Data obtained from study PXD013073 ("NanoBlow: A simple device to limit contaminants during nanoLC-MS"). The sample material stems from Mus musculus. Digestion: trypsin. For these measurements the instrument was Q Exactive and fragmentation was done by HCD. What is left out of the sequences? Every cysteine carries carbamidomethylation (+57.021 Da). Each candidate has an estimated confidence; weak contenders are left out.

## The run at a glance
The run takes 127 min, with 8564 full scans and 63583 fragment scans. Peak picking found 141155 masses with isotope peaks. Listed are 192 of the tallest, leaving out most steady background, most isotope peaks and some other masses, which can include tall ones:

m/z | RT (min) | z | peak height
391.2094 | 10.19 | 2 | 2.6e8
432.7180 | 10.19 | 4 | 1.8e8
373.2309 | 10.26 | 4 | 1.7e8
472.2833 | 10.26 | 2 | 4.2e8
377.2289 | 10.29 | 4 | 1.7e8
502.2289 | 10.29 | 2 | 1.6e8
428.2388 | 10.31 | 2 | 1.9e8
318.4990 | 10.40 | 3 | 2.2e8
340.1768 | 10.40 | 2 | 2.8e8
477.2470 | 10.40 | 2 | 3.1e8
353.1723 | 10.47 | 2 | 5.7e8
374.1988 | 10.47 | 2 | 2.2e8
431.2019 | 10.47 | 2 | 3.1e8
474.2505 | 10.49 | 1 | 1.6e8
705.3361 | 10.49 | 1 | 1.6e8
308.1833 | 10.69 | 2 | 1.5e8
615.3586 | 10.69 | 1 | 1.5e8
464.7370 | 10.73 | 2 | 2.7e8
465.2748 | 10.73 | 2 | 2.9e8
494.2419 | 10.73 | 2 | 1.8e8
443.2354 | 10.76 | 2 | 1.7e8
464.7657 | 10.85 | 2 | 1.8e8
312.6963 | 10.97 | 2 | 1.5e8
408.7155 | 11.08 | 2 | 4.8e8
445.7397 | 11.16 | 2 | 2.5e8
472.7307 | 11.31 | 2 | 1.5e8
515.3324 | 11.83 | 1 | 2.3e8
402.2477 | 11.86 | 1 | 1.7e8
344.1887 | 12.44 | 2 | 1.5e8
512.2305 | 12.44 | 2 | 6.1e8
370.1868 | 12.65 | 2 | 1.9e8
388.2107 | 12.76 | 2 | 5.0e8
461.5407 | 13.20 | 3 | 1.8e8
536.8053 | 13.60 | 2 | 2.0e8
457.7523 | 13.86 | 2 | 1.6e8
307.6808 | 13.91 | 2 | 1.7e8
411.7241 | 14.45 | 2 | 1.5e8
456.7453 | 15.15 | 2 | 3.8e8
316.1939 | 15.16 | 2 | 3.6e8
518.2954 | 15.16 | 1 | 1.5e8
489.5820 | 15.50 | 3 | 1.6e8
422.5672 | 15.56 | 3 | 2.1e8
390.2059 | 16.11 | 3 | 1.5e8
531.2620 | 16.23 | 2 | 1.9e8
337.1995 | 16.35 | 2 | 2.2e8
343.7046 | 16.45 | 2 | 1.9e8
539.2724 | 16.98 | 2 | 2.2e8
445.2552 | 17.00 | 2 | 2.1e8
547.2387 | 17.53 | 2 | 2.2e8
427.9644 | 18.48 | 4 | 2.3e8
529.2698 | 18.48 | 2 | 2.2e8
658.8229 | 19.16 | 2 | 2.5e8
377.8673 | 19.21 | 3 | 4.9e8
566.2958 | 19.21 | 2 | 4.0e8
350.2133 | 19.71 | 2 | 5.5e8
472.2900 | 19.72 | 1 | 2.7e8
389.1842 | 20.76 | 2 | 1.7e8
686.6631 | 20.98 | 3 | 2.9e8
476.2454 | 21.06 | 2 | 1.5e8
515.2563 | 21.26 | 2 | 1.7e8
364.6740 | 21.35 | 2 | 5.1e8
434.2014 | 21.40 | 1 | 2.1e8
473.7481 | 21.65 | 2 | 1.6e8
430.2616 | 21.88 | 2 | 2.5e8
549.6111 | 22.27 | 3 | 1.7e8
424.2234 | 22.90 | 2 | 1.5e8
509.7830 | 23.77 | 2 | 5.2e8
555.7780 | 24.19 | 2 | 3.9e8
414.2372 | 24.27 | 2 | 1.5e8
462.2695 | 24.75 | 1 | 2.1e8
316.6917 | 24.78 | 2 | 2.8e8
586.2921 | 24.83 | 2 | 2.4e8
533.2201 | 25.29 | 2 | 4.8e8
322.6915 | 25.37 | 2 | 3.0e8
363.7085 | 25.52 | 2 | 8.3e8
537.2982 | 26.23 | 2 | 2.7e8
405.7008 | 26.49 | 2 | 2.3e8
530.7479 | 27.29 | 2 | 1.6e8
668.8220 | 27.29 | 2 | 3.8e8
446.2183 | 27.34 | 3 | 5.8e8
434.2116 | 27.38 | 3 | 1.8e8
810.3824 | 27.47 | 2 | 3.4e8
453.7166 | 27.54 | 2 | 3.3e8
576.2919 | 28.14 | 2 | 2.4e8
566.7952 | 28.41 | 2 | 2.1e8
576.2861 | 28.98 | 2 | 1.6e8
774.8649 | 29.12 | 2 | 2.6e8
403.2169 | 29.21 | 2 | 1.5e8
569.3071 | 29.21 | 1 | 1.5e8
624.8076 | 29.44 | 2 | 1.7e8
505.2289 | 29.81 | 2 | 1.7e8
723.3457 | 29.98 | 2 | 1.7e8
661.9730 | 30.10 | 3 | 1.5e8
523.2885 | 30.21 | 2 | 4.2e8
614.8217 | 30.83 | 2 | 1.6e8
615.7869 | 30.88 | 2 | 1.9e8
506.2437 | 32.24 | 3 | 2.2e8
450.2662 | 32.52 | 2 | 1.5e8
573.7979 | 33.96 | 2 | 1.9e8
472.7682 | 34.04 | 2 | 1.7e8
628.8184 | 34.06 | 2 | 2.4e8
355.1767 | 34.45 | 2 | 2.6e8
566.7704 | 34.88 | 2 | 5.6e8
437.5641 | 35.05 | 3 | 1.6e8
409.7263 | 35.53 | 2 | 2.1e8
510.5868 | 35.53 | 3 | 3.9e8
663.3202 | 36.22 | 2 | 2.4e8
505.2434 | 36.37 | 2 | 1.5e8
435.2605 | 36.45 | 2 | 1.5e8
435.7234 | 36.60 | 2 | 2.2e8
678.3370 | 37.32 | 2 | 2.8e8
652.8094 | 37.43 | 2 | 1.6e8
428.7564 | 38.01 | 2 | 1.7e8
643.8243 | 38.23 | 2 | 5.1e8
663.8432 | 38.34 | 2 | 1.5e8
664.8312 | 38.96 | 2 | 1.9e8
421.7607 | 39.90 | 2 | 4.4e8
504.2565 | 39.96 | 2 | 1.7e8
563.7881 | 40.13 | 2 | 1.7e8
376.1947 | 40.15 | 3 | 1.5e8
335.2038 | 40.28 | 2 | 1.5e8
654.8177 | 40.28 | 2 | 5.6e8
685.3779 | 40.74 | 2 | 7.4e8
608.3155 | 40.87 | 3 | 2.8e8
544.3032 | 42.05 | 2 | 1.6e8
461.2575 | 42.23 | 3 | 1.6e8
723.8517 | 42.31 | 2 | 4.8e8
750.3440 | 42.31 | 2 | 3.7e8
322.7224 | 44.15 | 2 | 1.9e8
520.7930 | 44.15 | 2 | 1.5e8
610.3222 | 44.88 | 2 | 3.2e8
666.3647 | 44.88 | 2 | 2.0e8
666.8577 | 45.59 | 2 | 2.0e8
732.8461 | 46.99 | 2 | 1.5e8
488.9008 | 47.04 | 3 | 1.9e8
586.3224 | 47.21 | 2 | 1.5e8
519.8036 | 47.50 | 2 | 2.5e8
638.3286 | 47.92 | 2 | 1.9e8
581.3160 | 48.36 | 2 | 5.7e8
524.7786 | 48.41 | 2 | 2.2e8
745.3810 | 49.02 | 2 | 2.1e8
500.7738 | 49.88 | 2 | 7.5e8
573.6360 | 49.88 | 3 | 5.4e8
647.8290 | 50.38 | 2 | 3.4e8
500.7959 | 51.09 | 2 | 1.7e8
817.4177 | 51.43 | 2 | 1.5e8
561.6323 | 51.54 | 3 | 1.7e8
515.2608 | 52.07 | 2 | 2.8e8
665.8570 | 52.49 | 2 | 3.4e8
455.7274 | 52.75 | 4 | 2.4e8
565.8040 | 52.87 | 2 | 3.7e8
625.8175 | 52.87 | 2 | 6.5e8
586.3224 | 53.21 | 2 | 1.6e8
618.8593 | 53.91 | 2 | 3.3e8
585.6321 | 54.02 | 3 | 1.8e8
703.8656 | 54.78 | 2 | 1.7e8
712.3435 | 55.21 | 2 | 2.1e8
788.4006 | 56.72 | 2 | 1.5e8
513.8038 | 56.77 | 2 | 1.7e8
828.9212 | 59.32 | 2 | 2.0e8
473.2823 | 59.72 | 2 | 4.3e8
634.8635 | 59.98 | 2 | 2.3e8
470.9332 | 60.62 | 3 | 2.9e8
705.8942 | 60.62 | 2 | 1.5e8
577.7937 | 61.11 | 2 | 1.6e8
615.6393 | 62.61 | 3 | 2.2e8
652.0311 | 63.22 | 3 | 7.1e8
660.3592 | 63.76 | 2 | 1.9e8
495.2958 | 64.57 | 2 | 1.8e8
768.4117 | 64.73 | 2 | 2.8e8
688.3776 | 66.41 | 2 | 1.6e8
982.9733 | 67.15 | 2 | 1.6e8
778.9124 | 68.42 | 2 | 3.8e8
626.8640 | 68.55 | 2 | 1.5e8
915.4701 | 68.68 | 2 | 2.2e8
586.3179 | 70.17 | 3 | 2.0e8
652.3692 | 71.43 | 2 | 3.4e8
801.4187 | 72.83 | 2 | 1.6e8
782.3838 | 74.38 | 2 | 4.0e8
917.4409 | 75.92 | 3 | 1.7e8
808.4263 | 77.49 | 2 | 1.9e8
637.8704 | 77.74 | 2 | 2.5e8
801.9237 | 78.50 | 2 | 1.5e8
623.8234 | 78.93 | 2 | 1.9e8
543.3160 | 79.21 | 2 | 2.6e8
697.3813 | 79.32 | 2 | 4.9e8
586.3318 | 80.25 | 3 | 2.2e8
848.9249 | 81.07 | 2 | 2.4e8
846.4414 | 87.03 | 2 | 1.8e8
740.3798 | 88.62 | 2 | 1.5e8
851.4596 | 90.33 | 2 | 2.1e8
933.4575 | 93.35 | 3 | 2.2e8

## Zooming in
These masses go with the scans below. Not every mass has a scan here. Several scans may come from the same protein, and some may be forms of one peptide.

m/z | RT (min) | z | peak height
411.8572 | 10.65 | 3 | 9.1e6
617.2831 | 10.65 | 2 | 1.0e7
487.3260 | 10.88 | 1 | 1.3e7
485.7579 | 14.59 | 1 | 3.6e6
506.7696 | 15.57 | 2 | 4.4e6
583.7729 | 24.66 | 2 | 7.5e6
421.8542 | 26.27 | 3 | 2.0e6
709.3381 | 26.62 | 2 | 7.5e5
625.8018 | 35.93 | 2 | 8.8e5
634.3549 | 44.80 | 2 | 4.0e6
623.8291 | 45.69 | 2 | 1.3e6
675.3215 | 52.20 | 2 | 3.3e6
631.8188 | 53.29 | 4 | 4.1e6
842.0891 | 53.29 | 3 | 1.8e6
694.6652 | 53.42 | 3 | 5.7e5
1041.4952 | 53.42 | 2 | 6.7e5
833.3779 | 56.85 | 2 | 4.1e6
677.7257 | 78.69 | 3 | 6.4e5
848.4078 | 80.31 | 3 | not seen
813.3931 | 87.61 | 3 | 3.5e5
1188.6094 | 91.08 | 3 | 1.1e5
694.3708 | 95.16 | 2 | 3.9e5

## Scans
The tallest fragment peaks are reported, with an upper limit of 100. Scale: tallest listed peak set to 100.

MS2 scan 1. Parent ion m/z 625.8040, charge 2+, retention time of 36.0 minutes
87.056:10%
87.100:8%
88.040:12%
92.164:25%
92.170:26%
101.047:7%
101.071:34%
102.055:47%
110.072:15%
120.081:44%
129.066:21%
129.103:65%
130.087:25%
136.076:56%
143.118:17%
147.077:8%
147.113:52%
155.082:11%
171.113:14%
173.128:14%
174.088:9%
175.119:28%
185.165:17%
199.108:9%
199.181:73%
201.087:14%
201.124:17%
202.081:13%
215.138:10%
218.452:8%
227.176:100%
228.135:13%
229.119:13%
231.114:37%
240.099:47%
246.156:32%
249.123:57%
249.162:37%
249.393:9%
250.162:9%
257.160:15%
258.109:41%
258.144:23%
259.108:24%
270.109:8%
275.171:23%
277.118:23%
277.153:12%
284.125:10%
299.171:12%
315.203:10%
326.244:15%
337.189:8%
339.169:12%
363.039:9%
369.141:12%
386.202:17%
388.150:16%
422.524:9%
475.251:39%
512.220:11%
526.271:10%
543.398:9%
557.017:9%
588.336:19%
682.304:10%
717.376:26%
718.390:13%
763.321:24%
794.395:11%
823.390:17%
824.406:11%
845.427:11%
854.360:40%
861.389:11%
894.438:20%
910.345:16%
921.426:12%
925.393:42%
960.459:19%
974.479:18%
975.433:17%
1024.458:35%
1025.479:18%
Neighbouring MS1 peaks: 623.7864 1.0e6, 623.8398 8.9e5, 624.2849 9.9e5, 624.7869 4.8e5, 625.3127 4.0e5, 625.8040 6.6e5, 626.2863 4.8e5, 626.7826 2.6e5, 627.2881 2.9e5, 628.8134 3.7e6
Candidate: EFEQELAEQK
Posterior probability: 0.99
From: Nesprin-1 (Syne1, Q6ZWR6)
Ion assignments:
  101.071 imm Q
  102.055 a1
  120.081 imm F
  129.103 y1-18
  130.087 y1-17
  147.113 y1
  249.123 a2
  257.160 y2-18
  258.144 y2-17
  259.108 b2-18
  275.171 y2
  277.118 b2
  386.202 y3-18
  388.150 b3-18
  475.251 y4
  588.336 y5
  717.376 y6
  845.427 y7
  974.479 y8

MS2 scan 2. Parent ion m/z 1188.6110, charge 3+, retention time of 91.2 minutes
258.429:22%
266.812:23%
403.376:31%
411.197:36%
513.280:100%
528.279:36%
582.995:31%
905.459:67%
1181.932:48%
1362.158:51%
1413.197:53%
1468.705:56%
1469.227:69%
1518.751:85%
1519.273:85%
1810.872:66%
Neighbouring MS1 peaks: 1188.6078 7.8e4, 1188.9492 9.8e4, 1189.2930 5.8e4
Candidate: TAGAQVVLTDQ(+0.98)ELQLWPSDLDKPSASEGLPPGSR
Posterior probability: 0.25
Close rivals: TAGAQVVLTDQELQ(+0.98)LWPSDLDKPSASEGLPPGSR [0.25]
The fragments leave the site open.
From: 2',3'-cyclic-nucleotide 3'-phosphodiesterase (Cnp, P16330), if the peptide is right
Ion assignments (best match):
  411.197 b5-18
  513.280 y5
  528.279 b6
  905.459 y18^2
  1362.158 y25^2
  1469.227 y27^2
  1518.751 y28^2

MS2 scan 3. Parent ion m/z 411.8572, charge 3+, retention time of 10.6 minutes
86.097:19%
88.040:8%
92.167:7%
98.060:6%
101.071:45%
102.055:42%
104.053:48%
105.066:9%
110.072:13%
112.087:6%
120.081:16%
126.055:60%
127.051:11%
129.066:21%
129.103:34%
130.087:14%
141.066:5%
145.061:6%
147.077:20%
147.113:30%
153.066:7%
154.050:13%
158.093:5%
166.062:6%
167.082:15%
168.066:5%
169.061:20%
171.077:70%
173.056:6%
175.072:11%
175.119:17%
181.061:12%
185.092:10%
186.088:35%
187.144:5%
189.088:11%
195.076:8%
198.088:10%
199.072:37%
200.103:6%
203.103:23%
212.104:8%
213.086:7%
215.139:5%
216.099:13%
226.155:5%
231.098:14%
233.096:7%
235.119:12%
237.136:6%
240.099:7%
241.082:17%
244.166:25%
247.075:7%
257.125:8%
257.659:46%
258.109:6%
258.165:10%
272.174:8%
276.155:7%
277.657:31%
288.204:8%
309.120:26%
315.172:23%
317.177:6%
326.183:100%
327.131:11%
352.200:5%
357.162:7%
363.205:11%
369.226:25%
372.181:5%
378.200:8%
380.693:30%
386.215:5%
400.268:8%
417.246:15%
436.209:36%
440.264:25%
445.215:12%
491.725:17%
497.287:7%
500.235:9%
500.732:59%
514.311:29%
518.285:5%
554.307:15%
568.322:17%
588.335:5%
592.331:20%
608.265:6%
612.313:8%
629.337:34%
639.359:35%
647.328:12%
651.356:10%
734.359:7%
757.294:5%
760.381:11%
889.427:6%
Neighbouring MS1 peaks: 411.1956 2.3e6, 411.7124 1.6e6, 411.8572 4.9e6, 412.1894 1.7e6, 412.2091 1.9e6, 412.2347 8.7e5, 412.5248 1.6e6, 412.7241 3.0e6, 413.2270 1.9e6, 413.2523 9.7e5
Candidate: ESQEMDNRPK
Posterior probability: 0.98
From: Adaptin ear-binding coat-associated protein 1 (Necap1, Q9CR95)
Ion assignments:
  88.040 imm D
  101.071 imm Q
  102.055 a1
  104.053 imm M
  112.087 imm R-17
  129.103 y1-18
  130.087 y1-17
  147.113 y1
  189.088 a2
  199.072 b2-18
  226.155 y2-18
  244.166 y2
  257.659 y4^2
  315.172 y5^2
  327.131 b3-18
  372.181 y6-17^2
  380.693 y6^2
  400.268 y3
  436.209 y7-18^2
  445.215 y7^2
  497.287 y4-17
  500.235 y8-18^2
  500.732 y8-17^2
  514.311 y4
  612.313 y5-17
  629.337 y5
  760.381 y6
  889.427 y7
Probable co-eluting peptide: GQAQAPPR (2+), giving y1 175.119, b2 186.088, b3 257.125, y2 272.174, y3 369.226, y4 440.264, y5 568.322, y6 639.359

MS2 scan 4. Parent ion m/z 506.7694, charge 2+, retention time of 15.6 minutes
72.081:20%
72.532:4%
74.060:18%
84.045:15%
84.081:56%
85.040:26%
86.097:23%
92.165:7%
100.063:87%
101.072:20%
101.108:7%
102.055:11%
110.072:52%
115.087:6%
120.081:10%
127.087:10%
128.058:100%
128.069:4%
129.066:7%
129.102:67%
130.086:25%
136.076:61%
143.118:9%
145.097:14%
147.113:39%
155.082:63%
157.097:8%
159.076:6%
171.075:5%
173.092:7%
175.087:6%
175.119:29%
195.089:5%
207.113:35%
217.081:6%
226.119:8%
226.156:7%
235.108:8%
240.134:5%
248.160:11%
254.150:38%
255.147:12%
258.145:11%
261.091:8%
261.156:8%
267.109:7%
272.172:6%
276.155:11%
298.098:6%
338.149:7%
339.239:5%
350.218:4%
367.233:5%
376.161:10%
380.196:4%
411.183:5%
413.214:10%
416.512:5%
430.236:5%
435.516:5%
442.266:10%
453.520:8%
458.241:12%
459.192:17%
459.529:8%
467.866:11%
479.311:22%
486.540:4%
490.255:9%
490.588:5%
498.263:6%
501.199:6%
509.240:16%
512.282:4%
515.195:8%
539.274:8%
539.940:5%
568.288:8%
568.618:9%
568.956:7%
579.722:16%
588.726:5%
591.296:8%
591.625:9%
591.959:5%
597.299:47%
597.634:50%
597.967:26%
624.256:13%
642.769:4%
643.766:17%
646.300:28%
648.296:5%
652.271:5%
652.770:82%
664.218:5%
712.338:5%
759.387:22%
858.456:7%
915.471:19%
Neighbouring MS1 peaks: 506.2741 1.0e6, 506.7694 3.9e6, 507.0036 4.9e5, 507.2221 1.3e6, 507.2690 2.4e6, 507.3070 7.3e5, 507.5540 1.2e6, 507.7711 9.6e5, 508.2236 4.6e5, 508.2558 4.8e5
Candidate: PGVLHCTTK
Posterior probability: 0.99
From: 2',3'-cyclic-nucleotide 3'-phosphodiesterase (Cnp, P16330)
Ion assignments:
  72.081 imm V
  74.060 imm T
  84.081 imm K-17
  86.097 imm L/I
  101.108 imm K
  110.072 imm H
  127.087 a2
  129.102 y1-18
  130.086 y1-17
  147.113 y1
  155.082 b2
  226.156 a3
  248.160 y2
  254.150 b3
  339.239 a4
  350.218 int. VLH
  367.233 b4
  380.196 y6^2
  411.183 int. LHC
  458.241 y8^2
  509.240 y4
  646.300 y5
  759.387 y6
  858.456 y7
  915.471 y8

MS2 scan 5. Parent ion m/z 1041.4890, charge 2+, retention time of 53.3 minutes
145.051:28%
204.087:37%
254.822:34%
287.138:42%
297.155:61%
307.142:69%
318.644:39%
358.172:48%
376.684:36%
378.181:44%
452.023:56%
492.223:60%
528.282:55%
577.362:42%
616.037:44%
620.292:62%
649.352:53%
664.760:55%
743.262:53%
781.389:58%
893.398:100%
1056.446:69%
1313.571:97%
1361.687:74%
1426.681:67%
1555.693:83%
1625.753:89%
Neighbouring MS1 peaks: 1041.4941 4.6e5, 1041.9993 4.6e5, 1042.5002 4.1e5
Candidate: VSQAAAELQQYCIQNACK
Posterior probability: 0.90
From: Guanine nucleotide-binding protein G(I)/G(S)/G(O) subunit gamma-10 (Gng10, Q9CXP8)
Ion assignments:
  287.138 int. SQA
  297.155 b3-18
  307.142 y2
  358.172 int. SQAA
  378.181 y3
  492.223 y4
  528.282 b6
  620.292 y5
  893.398 y7
  1056.446 y8
  1625.753 y13

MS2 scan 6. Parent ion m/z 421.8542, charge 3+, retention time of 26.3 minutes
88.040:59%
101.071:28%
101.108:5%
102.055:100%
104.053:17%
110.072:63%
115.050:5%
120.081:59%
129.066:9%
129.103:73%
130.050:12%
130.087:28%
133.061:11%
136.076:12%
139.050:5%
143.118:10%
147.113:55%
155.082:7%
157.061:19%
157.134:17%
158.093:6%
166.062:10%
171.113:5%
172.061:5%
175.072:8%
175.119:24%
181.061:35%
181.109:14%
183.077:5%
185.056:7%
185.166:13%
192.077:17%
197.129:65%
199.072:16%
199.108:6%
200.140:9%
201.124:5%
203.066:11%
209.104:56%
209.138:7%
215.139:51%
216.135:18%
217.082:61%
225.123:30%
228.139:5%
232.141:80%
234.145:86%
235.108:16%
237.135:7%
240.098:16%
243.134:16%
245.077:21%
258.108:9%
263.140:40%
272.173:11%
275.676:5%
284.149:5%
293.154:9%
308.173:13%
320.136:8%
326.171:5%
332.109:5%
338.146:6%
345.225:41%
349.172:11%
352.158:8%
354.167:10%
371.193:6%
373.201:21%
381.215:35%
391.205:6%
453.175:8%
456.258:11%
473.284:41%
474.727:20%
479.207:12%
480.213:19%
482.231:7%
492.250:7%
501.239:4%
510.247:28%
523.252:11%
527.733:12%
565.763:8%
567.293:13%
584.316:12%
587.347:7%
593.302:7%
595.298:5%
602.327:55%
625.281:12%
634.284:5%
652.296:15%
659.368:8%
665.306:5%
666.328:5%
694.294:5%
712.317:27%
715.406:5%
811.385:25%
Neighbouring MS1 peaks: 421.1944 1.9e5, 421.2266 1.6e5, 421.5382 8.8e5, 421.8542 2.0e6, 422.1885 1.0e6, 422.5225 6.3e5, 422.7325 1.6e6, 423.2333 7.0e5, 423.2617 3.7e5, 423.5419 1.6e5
Candidate: DEAHVSDEFSK
Posterior probability: 0.99
From: Reticulon-4 (Rtn4, Q99P72)
Ion assignments:
  88.040 a1
  101.108 imm K
  102.055 imm E
  110.072 imm H
  120.081 imm F
  129.103 y1-18
  130.087 y1-17
  147.113 y1
  216.135 y2-18
  217.082 a2
  234.145 y2
  245.077 b2
  308.173 int. AHV
  320.136 int. EAH-18
  332.109 int. SDE
  338.146 int. EAH
  381.215 y3
  453.175 b4
  474.727 y8^2
  492.250 y4-18
  501.239 y9-18^2
  565.763 y10-18^2
  625.281 y5
  712.317 y6
  811.385 y7

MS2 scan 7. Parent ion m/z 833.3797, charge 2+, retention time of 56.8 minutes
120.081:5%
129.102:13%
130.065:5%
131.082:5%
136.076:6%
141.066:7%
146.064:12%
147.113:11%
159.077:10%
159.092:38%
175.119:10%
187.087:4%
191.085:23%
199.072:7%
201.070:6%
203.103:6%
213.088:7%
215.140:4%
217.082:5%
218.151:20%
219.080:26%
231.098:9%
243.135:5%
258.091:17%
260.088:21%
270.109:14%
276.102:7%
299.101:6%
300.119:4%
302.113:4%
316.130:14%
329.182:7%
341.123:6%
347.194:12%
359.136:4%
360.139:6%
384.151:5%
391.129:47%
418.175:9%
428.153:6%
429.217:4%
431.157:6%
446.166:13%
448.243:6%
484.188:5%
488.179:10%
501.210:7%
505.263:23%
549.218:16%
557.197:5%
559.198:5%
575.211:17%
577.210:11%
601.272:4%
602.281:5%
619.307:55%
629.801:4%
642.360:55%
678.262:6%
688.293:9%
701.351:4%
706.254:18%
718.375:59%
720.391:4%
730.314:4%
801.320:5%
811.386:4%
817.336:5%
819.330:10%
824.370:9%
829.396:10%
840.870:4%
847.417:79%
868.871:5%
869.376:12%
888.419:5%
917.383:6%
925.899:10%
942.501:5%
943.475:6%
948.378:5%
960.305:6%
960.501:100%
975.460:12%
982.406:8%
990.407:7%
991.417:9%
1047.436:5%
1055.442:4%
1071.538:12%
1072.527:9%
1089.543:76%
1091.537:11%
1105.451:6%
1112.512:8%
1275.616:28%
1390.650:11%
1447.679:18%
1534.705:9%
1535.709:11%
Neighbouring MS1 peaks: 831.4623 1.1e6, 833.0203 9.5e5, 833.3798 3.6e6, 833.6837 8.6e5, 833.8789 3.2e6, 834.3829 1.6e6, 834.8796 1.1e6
Candidate: MSGDWELEVNGTEAK
Posterior probability: 0.99
From: Complement component 1 Q subcomponent-binding protein, mitochondrial (C1qbp, O35658)
Ion assignments:
  129.102 y1-18
  131.082 int. GT-28
  141.066 int. GT-18
  147.113 y1
  159.077 int. GT
  159.092 imm W
  191.085 a2
  201.070 b2-18
  203.103 int. TE-28
  213.088 int. TE-18
  215.140 int. EL-28
  218.151 y2
  219.080 b2
  231.098 int. TE
  243.135 int. EL
  258.091 b3-18
  260.088 int. SGD
  276.102 b3
  302.113 int. DW
  316.130 int. WE
  329.182 y3-18
  347.194 y3
  359.136 int. GDW
  391.129 b4
  429.217 int. WEL
  431.157 int. DWE
  446.166 int. SGDW
  448.243 y4
  488.179 int. GDWE
  505.263 y5
  549.218 a5
  559.198 b5-18
  577.210 b5
  602.281 y6-17
  619.307 y6
  629.801 y11-17^2
  701.351 y7-17
  706.254 b6
  718.375 y7
  801.320 b7-18
  819.330 b7
  824.370 prec-18^2
  847.417 y8
  942.501 y9-18
  943.475 y9-17
  948.378 b8
  960.501 y9
  1047.436 b9
  1071.538 y10-18
  1072.527 y10-17
  1089.543 y10
  1275.616 y11
  1390.650 y12
  1447.679 y13
  1534.705 y14
  1535.709 y14+i

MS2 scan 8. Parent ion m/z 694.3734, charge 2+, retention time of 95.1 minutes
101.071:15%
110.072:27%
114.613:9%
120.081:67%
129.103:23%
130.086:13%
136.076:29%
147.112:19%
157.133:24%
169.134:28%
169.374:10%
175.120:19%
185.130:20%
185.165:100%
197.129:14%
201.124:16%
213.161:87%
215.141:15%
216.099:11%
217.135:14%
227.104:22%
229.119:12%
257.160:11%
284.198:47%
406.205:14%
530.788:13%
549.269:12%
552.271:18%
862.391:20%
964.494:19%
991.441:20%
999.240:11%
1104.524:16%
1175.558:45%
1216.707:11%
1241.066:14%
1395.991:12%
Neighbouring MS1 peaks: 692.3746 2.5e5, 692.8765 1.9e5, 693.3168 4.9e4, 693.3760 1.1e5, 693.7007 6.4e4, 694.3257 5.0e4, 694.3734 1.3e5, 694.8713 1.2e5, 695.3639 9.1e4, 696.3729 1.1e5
Candidate: VLAIEYFFEEK
Posterior probability: 0.90
From: Copine-6 (Cpne6, Q9Z140)
Ion assignments:
  120.081 imm F
  129.103 y1-18
  130.086 y1-17
  136.076 imm Y
  147.112 y1
  157.133 int. LA-28
  185.130 int. LA
  185.165 a2
  213.161 b2
  284.198 b3
  552.271 y4
  862.391 y6
  991.441 y7
  1104.524 y8
  1175.558 y9

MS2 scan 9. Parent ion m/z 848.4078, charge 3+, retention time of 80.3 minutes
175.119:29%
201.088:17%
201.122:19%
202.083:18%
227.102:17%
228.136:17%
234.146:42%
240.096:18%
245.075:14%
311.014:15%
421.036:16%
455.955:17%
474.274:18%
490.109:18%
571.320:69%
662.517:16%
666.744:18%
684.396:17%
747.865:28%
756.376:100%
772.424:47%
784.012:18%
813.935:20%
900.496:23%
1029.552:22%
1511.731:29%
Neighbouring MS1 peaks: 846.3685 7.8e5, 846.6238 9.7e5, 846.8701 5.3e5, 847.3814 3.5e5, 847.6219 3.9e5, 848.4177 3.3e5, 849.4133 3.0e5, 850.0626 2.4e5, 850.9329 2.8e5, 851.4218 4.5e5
Candidate: ACDELTDILPEQEQQGLQEAVR selected as M+1
Posterior probability: 0.60
From: Nesprin-1 (Syne1, Q6ZWR6), if the peptide is right
Ion assignments:
  175.119 y1
  201.088 int. EA
  227.102 int. PE
  245.075 int. DE
  474.274 y4
  747.865 y13-17^2
  756.376 y13^2
  772.424 y7
  900.496 y8
  1511.731 y13

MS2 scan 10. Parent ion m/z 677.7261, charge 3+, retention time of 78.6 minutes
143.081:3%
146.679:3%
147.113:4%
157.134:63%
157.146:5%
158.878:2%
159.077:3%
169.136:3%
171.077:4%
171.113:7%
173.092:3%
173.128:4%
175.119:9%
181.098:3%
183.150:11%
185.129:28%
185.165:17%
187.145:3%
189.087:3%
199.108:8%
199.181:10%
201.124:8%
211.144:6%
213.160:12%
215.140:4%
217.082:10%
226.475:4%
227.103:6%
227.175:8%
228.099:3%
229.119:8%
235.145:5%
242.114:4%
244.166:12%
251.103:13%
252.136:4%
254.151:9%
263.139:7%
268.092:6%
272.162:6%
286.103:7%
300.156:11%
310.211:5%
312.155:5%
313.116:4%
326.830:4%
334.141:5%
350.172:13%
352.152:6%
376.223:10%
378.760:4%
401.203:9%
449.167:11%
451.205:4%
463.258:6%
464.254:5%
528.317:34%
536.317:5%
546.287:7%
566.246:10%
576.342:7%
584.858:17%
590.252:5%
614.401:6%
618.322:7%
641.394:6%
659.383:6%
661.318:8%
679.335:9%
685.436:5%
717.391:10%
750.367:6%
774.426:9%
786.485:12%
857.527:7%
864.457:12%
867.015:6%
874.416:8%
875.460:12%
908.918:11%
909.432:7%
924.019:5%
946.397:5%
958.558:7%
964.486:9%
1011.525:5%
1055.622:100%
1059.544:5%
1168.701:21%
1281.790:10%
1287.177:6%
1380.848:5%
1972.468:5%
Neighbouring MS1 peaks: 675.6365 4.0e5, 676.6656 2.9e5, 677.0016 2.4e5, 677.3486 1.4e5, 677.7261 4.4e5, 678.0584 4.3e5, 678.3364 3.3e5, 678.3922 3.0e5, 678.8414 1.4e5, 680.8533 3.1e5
Candidate: ALDTSYVILPTATATLRPK
Posterior probability: 0.99
From: Adhesion G protein-coupled receptor B1 (Adgrb1, Q3UHD1)
Ion assignments:
  147.113 y1
  157.134 a2
  171.077 int. TS-18
  171.113 int. PT-28
  173.092 int. TA
  181.098 int. PT-18
  183.150 int. LP-28
  185.129 b2
  185.165 int. VI-28
  187.145 int. TL-28
  189.087 int. TS
  199.108 int. PT
  199.181 int. IL-28
  201.124 int. LD-28
  211.144 int. LP
  213.160 int. VI
  215.140 int. TL
  217.082 int. DT
  227.175 int. IL
  229.119 int. LD
  235.145 int. YV-28
  244.166 y2
  251.103 int. SY
  263.139 int. YV
  272.162 a3
  300.156 b3
  334.141 int. TSY-18
  350.172 int. SYV
  352.152 int. TSY
  376.223 int. YVI
  401.203 b4
  463.258 int. SYVI
  528.317 y10^2
  576.342 y11-17^2
  584.858 y11^2
  614.401 y5
  641.394 y12^2
  685.436 y6
  750.367 b7
  786.485 y7
  857.527 y8
  924.019 y17^2
  958.558 y9
  1055.622 y10
  1168.701 y11
  1281.790 y12
  1380.848 y13

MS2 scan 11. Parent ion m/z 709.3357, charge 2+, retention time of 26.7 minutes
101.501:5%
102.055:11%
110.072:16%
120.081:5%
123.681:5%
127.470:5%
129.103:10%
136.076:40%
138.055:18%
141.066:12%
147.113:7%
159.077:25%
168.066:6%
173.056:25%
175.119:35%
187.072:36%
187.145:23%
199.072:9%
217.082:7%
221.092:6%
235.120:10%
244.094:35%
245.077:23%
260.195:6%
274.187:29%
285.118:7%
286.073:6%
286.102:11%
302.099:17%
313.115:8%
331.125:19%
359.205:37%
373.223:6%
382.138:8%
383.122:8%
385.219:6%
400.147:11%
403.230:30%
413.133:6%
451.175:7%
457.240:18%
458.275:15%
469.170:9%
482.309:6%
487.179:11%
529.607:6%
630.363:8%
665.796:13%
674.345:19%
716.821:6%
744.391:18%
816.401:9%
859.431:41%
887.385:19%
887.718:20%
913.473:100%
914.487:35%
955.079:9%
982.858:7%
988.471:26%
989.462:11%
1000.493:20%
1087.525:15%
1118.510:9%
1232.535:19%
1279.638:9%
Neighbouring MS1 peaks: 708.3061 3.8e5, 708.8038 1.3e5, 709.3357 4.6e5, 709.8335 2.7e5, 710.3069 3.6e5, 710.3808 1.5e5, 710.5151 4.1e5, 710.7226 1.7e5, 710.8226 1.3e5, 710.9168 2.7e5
Candidate: DGASSSPAASEVPSR
Posterior probability: 0.99
From: Ubiquitin carboxyl-terminal hydrolase MINDY-2 (Mindy2, Q6PDI6)
Ion assignments:
  102.055 imm E
  173.056 b2
  175.119 y1
  244.094 b3
  313.115 b4-18
  331.125 b4
  359.205 y3
  400.147 b5-18
  457.240 y9^2
  458.275 y4
  487.179 b6-18
  674.345 y6
  913.473 y9
  1000.493 y10
  1087.525 y11
Probable co-eluting peptide: GEDEEDNNLEVR (2+), giving b2 187.072, y2 274.187, b3 302.099, y3 403.230, y5 630.363, y7 859.431, y8 988.471, y10 1232.535

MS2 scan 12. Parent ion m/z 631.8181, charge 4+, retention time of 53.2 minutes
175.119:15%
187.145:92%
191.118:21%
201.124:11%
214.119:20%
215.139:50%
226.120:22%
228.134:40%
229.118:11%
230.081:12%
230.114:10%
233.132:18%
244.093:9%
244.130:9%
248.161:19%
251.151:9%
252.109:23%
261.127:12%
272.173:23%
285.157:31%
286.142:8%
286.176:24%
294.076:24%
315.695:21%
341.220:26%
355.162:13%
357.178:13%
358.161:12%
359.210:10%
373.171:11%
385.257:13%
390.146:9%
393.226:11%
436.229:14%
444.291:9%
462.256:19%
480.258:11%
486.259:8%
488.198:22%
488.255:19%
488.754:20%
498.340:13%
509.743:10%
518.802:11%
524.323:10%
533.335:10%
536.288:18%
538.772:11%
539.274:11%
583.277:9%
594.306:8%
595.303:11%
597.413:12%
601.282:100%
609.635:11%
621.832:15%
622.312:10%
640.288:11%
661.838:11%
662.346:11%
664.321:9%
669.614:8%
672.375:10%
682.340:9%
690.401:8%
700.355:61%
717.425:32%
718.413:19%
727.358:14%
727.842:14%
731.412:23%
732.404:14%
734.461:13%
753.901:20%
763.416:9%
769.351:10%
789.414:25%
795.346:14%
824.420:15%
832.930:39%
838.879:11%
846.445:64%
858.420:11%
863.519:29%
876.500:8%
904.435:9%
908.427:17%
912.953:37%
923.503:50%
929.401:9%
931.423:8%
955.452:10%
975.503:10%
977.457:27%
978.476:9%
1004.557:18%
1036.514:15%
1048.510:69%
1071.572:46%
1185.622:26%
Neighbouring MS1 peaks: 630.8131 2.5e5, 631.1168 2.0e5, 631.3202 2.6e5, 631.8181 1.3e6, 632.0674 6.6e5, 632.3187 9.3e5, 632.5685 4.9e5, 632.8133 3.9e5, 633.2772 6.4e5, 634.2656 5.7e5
Candidate: DKEDLVCSAALHNPQESPATLTK
Posterior probability: 0.99
From: Reticulon-4 (Rtn4, Q99P72)
Ion assignments:
  226.120 b2-18
  230.114 int. SAA
  244.130 b2
  248.161 y2
  286.176 int. ATL
  315.695 y6^2
  355.162 b3-18
  357.178 int. SPAT
  358.161 int. EDL
  359.210 y7^2
  373.171 b3
  390.146 int. CSAA
  393.226 int. AALH
  436.229 int. ALHN
  486.259 int. KEDL
  488.198 b4
  533.335 y5
  536.288 y10^2
  538.772 y20^4
  583.277 b5-18
  601.282 b5
  661.838 y12^2
  662.346 y12^2+i
  682.340 b6-18
  700.355 b6
  717.425 y7
  753.901 y14^2
  789.414 y15^2
  824.420 y16-17^2
  832.930 y16^2
  846.445 y8
  904.435 b16^2
  912.953 y17^2
  929.401 b8-18
  1071.572 y10
  1185.622 y11

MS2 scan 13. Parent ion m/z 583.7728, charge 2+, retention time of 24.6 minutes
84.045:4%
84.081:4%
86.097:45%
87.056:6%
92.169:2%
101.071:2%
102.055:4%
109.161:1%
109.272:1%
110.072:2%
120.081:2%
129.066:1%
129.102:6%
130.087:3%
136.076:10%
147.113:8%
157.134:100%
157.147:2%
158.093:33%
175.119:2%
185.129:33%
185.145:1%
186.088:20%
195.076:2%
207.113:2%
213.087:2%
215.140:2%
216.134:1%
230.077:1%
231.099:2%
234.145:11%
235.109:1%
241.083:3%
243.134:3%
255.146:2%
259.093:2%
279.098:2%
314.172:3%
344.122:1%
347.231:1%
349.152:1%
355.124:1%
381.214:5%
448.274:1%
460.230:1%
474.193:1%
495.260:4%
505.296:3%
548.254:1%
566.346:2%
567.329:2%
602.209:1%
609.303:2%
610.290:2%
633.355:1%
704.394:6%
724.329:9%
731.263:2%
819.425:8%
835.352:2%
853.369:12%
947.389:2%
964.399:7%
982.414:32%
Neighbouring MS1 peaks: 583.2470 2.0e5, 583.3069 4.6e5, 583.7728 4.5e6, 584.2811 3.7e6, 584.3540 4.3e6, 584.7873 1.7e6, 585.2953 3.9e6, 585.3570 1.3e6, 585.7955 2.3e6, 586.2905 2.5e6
Candidate: IAECM(+15.99)RNEK
Posterior probability: 0.98
From: Membrane-associated guanylate kinase, WW and PDZ domain-containing protein 1 (Magi1, B9EKC0)
Ion assignments:
  84.045 imm E-18
  84.081 imm K-17
  86.097 imm L/I
  87.056 imm N
  102.055 imm E
  129.102 y1-18
  130.087 y1-17
  147.113 y1
  157.134 a2
  185.129 b2
  314.172 b3
  835.352 y6-18
  853.369 y6
  964.399 y7-18
  982.414 y7

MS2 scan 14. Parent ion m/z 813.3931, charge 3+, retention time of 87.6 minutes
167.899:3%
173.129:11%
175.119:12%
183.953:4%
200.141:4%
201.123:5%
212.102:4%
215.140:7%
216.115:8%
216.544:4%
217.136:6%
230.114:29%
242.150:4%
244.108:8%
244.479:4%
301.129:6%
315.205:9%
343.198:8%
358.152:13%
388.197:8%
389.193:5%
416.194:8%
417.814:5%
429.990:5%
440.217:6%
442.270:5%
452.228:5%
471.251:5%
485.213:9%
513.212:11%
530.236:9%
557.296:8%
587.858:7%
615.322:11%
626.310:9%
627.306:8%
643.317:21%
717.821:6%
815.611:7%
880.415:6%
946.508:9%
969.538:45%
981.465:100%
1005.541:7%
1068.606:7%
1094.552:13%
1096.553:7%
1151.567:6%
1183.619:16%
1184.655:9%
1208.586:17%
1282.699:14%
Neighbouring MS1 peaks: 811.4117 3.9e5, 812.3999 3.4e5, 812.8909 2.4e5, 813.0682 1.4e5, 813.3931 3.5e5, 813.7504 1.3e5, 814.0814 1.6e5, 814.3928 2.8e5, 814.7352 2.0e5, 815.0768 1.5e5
Candidate: unassigned

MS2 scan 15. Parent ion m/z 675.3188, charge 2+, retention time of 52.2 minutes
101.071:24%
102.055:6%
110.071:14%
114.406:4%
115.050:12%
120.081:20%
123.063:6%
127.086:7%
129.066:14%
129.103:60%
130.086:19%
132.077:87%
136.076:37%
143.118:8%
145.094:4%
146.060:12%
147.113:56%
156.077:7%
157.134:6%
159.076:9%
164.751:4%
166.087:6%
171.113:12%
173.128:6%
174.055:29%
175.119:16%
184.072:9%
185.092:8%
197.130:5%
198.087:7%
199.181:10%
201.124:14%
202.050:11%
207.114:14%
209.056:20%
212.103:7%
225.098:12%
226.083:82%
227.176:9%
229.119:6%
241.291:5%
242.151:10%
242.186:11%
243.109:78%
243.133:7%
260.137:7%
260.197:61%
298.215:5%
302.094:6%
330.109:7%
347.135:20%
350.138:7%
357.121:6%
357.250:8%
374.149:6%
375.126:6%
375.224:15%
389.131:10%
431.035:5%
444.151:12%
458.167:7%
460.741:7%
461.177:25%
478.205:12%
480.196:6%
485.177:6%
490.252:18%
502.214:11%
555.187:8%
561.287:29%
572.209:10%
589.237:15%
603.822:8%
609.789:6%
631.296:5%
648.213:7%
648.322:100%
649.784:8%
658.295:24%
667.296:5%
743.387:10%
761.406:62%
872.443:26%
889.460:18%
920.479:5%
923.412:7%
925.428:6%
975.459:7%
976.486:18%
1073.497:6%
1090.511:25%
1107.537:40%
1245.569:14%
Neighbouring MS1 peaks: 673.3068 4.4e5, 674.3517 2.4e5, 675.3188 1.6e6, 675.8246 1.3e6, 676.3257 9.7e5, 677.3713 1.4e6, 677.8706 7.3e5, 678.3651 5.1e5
Candidate: NQW(+31.99)QLSADDLK
Posterior probability: 0.90
From: 2',3'-cyclic-nucleotide 3'-phosphodiesterase (Cnp, P16330)
Ion assignments:
  101.071 imm Q
  129.103 y1-18
  130.086 y1-17
  147.113 y1
  159.076 int. SA
  173.128 int. LS-28
  201.124 int. LS
  225.098 b2-18
  226.083 b2-17
  229.119 int. DL
  242.151 int. QL
  242.186 y2-18
  243.109 b2
  260.197 y2
  347.135 int. QW(+31.99)
  375.224 y3
  389.131 int. SADD
  444.151 b3-17
  461.177 b3
  490.252 y4
  561.287 y5
  572.209 b4-17
  589.237 b4
  609.789 y10-17^2
  631.296 y6-17
  648.322 y6
  743.387 y7-18
  761.406 y7
  872.443 y8-17
  889.460 y8
  1090.511 y9-17
  1107.537 y9

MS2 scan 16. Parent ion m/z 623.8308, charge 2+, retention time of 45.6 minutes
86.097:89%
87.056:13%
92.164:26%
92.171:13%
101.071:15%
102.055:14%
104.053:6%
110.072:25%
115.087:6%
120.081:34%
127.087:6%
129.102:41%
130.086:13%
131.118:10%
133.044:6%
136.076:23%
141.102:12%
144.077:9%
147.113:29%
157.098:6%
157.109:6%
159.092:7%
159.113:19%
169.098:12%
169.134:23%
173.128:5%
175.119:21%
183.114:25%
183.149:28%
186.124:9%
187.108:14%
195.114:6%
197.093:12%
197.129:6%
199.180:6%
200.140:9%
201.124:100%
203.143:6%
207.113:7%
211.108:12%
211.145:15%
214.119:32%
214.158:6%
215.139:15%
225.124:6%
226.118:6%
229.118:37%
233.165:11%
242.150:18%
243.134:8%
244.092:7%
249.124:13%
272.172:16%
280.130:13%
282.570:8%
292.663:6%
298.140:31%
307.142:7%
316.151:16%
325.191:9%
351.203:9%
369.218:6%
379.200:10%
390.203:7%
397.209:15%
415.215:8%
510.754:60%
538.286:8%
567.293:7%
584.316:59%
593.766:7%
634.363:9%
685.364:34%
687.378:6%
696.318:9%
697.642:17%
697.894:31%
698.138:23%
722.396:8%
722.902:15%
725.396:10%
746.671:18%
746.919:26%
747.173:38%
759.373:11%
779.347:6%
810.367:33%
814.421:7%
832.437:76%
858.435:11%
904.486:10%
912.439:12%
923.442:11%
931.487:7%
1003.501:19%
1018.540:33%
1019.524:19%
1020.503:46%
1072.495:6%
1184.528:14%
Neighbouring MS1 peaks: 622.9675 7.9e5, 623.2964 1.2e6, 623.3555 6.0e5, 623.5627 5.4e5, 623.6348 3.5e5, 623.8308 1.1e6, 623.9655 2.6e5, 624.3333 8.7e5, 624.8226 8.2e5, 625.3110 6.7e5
Candidate: EVSVFTPSQPR
Posterior probability: 0.99
From: Membrane-associated phosphatidylinositol transfer protein 2 (Pitpnm2, Q6ZPQ6)
Ion assignments:
  101.071 imm Q
  102.055 a1
  120.081 imm F
  157.109 y1-18
  175.119 y1
  201.124 a2
  211.108 b2-18
  229.118 b2
  272.172 y2
  292.663 y5^2
  298.140 b3-18
  316.151 b3
  397.209 b4-18
  415.215 b4
  567.293 y5-17
  584.316 y5
  685.364 y6
  814.421 y7-18
  832.437 y7
  1018.540 y9

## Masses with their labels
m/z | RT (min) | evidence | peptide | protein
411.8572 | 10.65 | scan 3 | ESQEMDNRPK | Necap1
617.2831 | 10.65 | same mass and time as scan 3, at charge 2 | ESQEMDNRPK | Necap1
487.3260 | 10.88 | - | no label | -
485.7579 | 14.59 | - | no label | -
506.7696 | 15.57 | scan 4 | PGVLHCTTK | Cnp
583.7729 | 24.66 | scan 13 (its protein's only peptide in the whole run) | IAECM(+15.99)RNEK | Magi1 (rests on one peptide)
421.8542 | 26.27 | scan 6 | DEAHVSDEFSK | Rtn4
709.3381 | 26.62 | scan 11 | DGASSSPAASEVPSR | Mindy2
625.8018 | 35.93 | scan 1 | EFEQELAEQK | Syne1
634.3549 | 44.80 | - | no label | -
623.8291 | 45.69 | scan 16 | EVSVFTPSQPR | Pitpnm2
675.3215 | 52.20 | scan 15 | NQW(+31.99)QLSADDLK | Cnp
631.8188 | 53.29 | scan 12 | DKEDLVCSAALHNPQESPATLTK | Rtn4
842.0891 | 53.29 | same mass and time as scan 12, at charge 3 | DKEDLVCSAALHNPQESPATLTK | Rtn4
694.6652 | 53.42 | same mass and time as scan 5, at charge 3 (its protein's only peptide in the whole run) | VSQAAAELQQYCIQNACK | Gng10 (rests on one peptide)
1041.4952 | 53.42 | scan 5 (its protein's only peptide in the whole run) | VSQAAAELQQYCIQNACK | Gng10 (rests on one peptide)
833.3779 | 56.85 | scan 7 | MSGDWELEVNGTEAK | C1qbp
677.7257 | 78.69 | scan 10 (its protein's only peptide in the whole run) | ALDTSYVILPTATATLRPK | Adgrb1 (rests on one peptide)
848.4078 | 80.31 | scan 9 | ACDELTDILPEQEQQGLQEAVR selected as M+1 (uncertain) | Syne1, if the peptide is right
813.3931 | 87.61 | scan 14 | no label | -
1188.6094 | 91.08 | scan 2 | TAGAQVVLTDQ(+0.98)ELQLWPSDLDKPSASEGLPPGSR (only a guess) | Cnp, if the peptide is right
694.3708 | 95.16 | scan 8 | VLAIEYFFEEK | Cpne6

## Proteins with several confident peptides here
- Scans 4 and 15: 2 peptides of 2',3'-cyclic-nucleotide 3'-phosphodiesterase (Cnp, P16330). These scans cover residues 164-174 and 246-254 of its 420 residues. Scan 2 may belong here too.
- Scans 6 and 12: 2 peptides of Reticulon-4 (Rtn4, Q99P72). These scans cover residues 313-335 and 900-910 of its 1162 residues.